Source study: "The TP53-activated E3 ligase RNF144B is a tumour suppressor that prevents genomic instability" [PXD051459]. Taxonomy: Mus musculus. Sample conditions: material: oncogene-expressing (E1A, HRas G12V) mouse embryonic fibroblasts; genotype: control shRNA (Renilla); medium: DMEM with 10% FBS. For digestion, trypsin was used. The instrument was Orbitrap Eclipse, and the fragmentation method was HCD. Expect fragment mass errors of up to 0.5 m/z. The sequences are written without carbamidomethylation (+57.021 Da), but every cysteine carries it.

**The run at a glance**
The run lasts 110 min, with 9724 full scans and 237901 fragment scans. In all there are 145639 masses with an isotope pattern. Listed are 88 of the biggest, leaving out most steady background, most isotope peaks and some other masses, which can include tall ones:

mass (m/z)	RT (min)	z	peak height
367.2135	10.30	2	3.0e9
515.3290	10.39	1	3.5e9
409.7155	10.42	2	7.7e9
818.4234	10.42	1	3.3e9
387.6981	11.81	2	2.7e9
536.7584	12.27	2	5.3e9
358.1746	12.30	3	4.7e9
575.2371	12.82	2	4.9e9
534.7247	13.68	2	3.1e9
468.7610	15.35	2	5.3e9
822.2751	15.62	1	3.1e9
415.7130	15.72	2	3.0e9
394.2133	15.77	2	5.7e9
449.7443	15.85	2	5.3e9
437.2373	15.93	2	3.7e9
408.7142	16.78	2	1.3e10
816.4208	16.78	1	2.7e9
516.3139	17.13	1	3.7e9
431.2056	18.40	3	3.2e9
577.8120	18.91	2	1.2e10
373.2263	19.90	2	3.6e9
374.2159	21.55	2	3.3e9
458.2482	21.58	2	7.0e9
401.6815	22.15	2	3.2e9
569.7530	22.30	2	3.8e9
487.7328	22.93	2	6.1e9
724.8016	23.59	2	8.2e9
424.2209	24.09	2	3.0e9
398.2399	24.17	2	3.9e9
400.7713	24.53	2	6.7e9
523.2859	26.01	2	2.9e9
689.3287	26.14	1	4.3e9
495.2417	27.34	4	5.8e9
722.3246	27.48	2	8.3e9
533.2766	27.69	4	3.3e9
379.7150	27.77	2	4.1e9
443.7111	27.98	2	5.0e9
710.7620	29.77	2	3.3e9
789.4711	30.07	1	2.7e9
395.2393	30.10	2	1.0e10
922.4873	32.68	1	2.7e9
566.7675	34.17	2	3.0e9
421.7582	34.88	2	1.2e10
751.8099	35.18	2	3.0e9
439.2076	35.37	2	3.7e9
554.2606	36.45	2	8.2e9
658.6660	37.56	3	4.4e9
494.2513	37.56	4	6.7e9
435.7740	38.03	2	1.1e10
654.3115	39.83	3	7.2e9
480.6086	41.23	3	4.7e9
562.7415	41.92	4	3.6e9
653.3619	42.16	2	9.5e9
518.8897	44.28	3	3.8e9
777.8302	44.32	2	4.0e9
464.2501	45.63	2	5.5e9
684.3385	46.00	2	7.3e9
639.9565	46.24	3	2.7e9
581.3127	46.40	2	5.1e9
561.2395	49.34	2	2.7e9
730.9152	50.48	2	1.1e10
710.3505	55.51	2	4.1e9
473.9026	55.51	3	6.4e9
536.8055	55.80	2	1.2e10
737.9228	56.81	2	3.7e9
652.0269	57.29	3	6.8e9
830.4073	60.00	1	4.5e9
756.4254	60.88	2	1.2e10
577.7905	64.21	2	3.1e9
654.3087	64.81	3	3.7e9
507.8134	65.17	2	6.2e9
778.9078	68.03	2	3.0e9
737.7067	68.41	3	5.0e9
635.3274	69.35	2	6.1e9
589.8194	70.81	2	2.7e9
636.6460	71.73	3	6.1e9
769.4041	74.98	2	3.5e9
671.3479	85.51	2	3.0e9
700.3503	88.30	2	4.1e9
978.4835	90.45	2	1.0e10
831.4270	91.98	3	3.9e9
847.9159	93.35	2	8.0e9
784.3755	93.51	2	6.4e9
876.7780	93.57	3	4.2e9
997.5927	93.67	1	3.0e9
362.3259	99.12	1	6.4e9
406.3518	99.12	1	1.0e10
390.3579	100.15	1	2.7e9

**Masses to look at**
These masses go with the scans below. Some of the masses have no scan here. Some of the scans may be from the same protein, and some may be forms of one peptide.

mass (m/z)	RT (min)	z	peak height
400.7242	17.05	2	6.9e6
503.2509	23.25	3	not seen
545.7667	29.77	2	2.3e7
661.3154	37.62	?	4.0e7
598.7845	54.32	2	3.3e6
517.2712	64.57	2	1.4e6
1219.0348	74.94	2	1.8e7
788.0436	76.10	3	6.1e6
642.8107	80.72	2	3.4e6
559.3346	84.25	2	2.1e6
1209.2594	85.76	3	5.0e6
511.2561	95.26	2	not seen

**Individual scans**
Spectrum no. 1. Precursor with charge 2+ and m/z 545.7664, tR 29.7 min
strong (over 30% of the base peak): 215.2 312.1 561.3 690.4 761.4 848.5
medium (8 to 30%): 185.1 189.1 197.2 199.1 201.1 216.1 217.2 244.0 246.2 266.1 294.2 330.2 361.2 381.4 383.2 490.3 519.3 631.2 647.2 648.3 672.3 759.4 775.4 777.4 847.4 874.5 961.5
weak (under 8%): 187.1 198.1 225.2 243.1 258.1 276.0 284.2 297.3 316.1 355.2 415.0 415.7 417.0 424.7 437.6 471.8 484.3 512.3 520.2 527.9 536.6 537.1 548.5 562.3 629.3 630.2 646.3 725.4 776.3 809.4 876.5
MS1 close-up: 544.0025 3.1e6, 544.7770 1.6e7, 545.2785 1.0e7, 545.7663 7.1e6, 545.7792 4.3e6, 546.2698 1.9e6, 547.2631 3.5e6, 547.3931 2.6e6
Ranking:
1. ESLAEAEDVK | secure, 99%
From: a variant or close relative of DNA ligase 1 (Lig1, P37913)
Matched peaks: a(2) = 189.1, b(2)-H2O = 199.1, b(2) = 217.2, y(2) = 246.2, b(3)-H2O = 312.1, b(3) = 330.2, y(3) = 361.2, y(7)²⁺ = 381.4, b(4)-H2O = 383.2, y(4) = 490.3, b(5)-H2O = 512.3, y(5) = 561.3, y(5) M+1 = 562.3, y(6)-H2O = 672.3, y(6) = 690.4, y(7) = 761.4, y(8) = 874.5, y(9) = 961.5

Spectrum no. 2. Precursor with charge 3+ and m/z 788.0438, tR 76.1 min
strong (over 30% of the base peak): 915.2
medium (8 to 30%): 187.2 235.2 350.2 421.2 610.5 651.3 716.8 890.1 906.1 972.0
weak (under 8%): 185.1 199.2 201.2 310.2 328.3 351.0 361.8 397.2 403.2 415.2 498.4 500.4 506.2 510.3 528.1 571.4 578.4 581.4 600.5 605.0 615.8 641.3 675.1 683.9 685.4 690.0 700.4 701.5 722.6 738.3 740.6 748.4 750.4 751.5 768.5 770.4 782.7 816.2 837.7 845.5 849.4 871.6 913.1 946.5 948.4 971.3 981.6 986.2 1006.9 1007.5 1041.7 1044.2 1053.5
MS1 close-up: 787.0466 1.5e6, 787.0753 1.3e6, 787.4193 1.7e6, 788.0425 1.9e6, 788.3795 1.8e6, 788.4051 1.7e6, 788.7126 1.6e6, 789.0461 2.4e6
Ranking:
1. SVYALPTESIAPFHTCYYSR | secure, 99%
From: Cap-specific mRNA (nucleoside-2'-O-)-methyltransferase 1 (Cmtr1, Q9DBC3)
Matched peaks: b(2) = 187.2, b(3) = 350.2, b(4)-H2O = 403.2, b(4) = 421.2, y(15)³⁺ = 610.5, y(10)²⁺ = 651.3, y(12)²⁺ = 751.5, y(6) = 849.4, y(15)-H2O²⁺ = 906.1, y(15)²⁺ = 915.2, b(9) = 948.4, y(16)²⁺ = 972.0

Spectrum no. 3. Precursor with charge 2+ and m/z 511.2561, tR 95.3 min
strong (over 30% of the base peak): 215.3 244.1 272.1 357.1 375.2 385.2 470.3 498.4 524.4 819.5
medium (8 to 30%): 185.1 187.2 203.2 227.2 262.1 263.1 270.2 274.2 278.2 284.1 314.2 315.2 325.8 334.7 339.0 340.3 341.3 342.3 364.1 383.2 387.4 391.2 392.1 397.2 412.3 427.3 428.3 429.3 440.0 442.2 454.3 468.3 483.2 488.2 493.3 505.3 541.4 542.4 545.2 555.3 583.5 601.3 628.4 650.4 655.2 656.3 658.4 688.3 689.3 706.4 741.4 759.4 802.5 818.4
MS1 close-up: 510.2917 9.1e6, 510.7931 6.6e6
Ranking:
1. DGVILCTLM | probable, 95%
From: Calponin-2 (Cnn2, Q08093)
Matched peaks: a(3) = 244.1, y(2) = 263.1, b(3) = 272.1, y(3) = 364.1, b(4) = 385.2, b(5) = 498.4, y(4) = 524.4, b(6) = 658.4, b(7) = 759.4

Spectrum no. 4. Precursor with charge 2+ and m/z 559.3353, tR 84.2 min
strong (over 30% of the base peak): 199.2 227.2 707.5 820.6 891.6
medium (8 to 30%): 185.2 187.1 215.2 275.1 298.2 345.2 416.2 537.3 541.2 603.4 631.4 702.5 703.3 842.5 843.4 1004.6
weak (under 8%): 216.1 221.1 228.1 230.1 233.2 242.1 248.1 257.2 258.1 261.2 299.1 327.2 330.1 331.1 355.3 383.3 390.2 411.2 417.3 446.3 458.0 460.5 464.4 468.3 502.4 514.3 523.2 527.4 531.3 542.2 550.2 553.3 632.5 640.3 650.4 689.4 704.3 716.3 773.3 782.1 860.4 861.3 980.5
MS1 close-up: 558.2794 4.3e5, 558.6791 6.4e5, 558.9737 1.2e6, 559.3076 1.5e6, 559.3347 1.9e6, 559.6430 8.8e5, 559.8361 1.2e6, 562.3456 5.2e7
Ranking:
1. LLALGIFDQK | secure, 99%
From: Lysophosphatidic acid phosphatase type 6 (Acp6, Q8BP40)
Matched peaks: a(2) = 199.2, b(2) = 227.2, y(2)-H2O = 257.2, y(2)-NH3 = 258.1, y(2) = 275.1, b(3) = 298.2, y(6)-H2O²⁺ = 345.2, a(4) = 383.3, y(3) = 390.2, b(5) = 468.3, y(4) = 537.3, y(5) = 650.4, y(6)-H2O = 689.4, y(6) = 707.5, y(7) = 820.6, y(8) = 891.6, y(9) = 1004.6

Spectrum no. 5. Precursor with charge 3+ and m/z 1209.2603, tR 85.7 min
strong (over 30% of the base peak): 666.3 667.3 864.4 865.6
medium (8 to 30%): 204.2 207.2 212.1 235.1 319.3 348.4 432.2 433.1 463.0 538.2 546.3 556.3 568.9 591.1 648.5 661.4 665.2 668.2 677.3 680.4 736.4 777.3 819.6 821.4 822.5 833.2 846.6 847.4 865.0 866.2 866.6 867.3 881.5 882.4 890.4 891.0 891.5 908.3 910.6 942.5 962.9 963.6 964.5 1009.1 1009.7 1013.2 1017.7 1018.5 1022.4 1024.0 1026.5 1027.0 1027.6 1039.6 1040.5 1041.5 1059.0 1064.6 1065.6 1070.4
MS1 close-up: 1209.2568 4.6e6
Ranking:
1. HDREGLLSMANAGPNTN(deam)GSQFFITTVPTPHLDGK as its M+2 isotope | uncertain, 50%
2. HDREGLLSMAN(deam)AGPNTNGSQFFITTVPTPHLDGK as its M+2 isotope | outside chance, 25%
3. HDREGLLSMANAGPN(deam)TNGSQFFITTVPTPHLDGK as its M+2 isotope | outside chance, 10%
From: Peptidyl-prolyl cis-trans isomerase D (Ppid, Q9CR16)
Matched peaks (first sequence): y(2) = 204.2, y(3) = 319.3, y(4) = 432.2, b(4) = 538.2, y(6) = 666.3, y(6) M+1 = 667.3, b(7) = 821.4, y(8)-NH3 = 847.4, y(8) = 864.4, b(17)-H2O²⁺ = 881.5, b(17)²⁺ or b(8)-H2O = 890.4, b(19)²⁺ = 962.9, y(9) = 963.6, y(9) M+1 = 964.5, b(20)²⁺ = 1026.5, y(10) = 1064.6, y(10) M+1 = 1065.6

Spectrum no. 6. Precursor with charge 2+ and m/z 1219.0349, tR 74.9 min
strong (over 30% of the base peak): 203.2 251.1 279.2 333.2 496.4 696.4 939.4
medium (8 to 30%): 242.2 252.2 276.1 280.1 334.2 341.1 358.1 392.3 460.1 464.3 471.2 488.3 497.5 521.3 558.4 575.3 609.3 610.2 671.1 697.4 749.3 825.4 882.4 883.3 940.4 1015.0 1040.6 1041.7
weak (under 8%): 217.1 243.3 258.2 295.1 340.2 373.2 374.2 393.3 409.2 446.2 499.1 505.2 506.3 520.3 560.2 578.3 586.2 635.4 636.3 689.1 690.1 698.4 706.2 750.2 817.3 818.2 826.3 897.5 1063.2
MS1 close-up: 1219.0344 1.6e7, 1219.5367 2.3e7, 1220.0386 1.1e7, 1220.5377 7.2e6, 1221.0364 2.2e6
Ranking:
1. FMIQGGDFSNQN(deam)GTGGESIYGEK | uncertain, 50%
2. FMIQ(deam)GGDFSNQNGTGGESIYGEK | outside chance, 25%
3. FMIQGGDFSN(deam)QNGTGGESIYGEK | outside chance, 20%
The fragments leave the site open.
From: Peptidyl-prolyl cis-trans isomerase D (Ppid, Q9CR16)
Matched peaks (first sequence): a(2) = 251.1, y(2)-H2O = 258.2, y(2) = 276.1, b(2) = 279.2, y(3) = 333.2, b(3) = 392.3, y(4) = 496.4, y(4) M+1 = 497.5, b(4) = 520.3, b(5)-NH3 = 560.2, y(5) = 609.3, y(5) M+1 = 610.2, y(6) = 696.4, y(6) M+1 = 697.4, b(7) = 749.3, b(7) M+1 = 750.2, y(7) = 825.4, y(8) = 882.4, y(8) M+1 = 883.3, y(9) = 939.4, y(10) = 1040.6

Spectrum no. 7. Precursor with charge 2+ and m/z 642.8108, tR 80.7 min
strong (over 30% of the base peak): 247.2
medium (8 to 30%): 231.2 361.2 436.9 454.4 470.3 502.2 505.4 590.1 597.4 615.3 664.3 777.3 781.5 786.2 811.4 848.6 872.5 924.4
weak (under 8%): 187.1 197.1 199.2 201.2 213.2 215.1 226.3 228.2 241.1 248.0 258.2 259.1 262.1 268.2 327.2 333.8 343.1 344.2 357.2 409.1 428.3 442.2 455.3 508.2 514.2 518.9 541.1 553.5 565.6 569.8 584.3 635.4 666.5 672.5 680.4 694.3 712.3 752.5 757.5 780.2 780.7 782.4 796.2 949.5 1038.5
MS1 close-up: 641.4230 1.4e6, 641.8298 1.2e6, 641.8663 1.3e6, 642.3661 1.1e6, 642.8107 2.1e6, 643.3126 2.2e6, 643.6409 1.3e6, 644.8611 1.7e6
Ranking:
1. EEPVAADVINPM | secure, 99%
From: U4/U6.U5 tri-snRNP-associated protein 1 (Sart1, Q9Z315)
Matched peaks: a(2) = 231.2, b(2)-H2O = 241.1, y(2) = 247.2, b(2) = 259.1, y(3)-H2O = 343.1, y(3)-NH3 = 344.2, y(3) = 361.2, b(4) = 455.3, b(5)-H2O = 508.2, b(6) = 597.4, b(7)-H2O = 694.3, b(7) = 712.3, b(8) = 811.4, b(9) = 924.4, b(10) = 1038.5

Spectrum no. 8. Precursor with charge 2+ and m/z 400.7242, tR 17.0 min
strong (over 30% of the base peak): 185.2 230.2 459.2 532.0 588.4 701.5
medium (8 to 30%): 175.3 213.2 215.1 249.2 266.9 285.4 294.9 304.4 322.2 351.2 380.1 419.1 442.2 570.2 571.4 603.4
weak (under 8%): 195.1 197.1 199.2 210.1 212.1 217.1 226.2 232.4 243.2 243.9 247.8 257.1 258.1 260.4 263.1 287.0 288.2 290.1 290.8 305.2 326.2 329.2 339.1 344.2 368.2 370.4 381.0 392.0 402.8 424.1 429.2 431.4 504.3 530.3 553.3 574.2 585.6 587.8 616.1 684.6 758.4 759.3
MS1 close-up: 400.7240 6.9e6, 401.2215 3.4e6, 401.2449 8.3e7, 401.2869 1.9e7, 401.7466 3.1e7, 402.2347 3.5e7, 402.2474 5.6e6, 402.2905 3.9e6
Ranking:
1. VLMMLPP | probable, 90%
From: Polynucleotide 5'-hydroxyl-kinase NOL9 (Nol9, Q3TZX8)
Matched peaks: a(2) = 185.2, y(2) or b(2) = 213.2, b(3) = 344.2, y(5) = 588.4, y(6) = 701.5

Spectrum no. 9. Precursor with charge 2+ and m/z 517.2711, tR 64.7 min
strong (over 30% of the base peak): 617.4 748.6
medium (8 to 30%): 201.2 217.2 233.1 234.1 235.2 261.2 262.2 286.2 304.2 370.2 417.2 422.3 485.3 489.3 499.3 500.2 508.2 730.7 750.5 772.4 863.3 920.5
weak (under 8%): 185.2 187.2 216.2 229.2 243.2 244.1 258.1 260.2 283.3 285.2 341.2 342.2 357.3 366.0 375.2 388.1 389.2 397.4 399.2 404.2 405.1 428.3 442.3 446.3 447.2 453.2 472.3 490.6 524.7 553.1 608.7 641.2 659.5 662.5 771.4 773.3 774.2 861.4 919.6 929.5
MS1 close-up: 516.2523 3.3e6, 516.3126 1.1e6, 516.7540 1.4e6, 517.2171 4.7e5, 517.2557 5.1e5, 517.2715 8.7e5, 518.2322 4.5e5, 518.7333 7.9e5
Ranking:
1. GDIMTVLER | secure, 99%
From: Breast cancer anti-estrogen resistance protein 1 (Bcar1, Q61140)
Matched peaks: a(3) = 258.1, b(3) = 286.2, y(2) = 304.2, b(4) or y(3) = 417.2, y(7)-H2O²⁺ = 422.3, y(4)-NH3 = 499.3, parent-H2O²⁺ = 508.2, y(5) = 617.4, y(6) = 748.6, y(7) = 861.4

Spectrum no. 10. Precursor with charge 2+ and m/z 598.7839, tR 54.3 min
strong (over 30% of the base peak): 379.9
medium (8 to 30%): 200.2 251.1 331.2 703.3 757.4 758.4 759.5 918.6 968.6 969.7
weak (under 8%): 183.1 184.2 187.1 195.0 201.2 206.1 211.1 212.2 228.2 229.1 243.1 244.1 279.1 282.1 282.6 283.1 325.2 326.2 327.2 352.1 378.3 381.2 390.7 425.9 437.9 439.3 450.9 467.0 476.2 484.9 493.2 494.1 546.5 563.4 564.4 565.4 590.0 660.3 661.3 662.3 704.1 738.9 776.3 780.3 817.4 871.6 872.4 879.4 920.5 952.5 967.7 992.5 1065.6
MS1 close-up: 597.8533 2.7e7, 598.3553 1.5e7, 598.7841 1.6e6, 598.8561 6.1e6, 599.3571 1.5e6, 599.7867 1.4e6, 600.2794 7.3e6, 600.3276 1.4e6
Ranking:
1. MFTNPLDSSGK | secure, 99%
From: Cap-specific mRNA (nucleoside-2'-O-)-methyltransferase 1 (Cmtr1, Q9DBC3)
Matched peaks: y(2)-NH3 = 187.1, a(2) = 251.1, b(2) = 279.1, y(4) = 378.3, b(3) = 379.9, parent-H2O²⁺ = 590.0, y(7) = 703.3, y(8) = 817.4, y(9) = 918.6, y(10) = 1065.6

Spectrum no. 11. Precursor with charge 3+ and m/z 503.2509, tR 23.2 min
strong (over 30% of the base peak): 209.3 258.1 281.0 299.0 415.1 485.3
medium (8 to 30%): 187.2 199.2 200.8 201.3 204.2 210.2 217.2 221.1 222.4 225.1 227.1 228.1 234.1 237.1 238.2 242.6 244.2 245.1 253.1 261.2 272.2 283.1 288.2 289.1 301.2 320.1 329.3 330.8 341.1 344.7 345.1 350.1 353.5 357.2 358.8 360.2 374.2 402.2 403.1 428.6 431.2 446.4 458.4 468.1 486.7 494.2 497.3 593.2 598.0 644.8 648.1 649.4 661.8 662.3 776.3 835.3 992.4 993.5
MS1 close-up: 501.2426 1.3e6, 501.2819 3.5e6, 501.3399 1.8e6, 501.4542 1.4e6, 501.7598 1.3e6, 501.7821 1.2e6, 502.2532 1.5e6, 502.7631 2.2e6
Ranking: unidentified

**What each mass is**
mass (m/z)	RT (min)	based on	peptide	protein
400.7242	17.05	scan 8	VLMMLPP	Nol9
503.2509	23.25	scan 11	not assigned	-
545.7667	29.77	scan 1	ESLAEAEDVK	a variant or close relative of Lig1
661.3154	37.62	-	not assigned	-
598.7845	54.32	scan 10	MFTNPLDSSGK	Cmtr1
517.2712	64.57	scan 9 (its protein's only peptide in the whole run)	GDIMTVLER	Bcar1 (rests on one peptide)
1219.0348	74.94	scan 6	FMIQGGDFSNQN(deam)GTGGESIYGEK (site uncertain)	Ppid
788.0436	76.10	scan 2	SVYALPTESIAPFHTCYYSR	Cmtr1
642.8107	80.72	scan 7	EEPVAADVINPM	Sart1
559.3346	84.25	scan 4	LLALGIFDQK	Acp6
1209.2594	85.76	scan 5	HDREGLLSMANAGPNTN(deam)GSQFFITTVPTPHLDGK as its M+2 isotope (uncertain)	Ppid
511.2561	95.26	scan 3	DGVILCTLM	Cnn2

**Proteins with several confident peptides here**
- Scans 2 and 10: 2 peptides of Cap-specific mRNA (nucleoside-2'-O-)-methyltransferase 1 (Cmtr1, Q9DBC3). These scans cover residues 249-259 and 778-797 of its 837 residues.
- Scans 5 and 6: 2 peptides of Peptidyl-prolyl cis-trans isomerase D (Ppid, Q9CR16). These scans cover residues 80-102 and 112-145 of its 370 residues.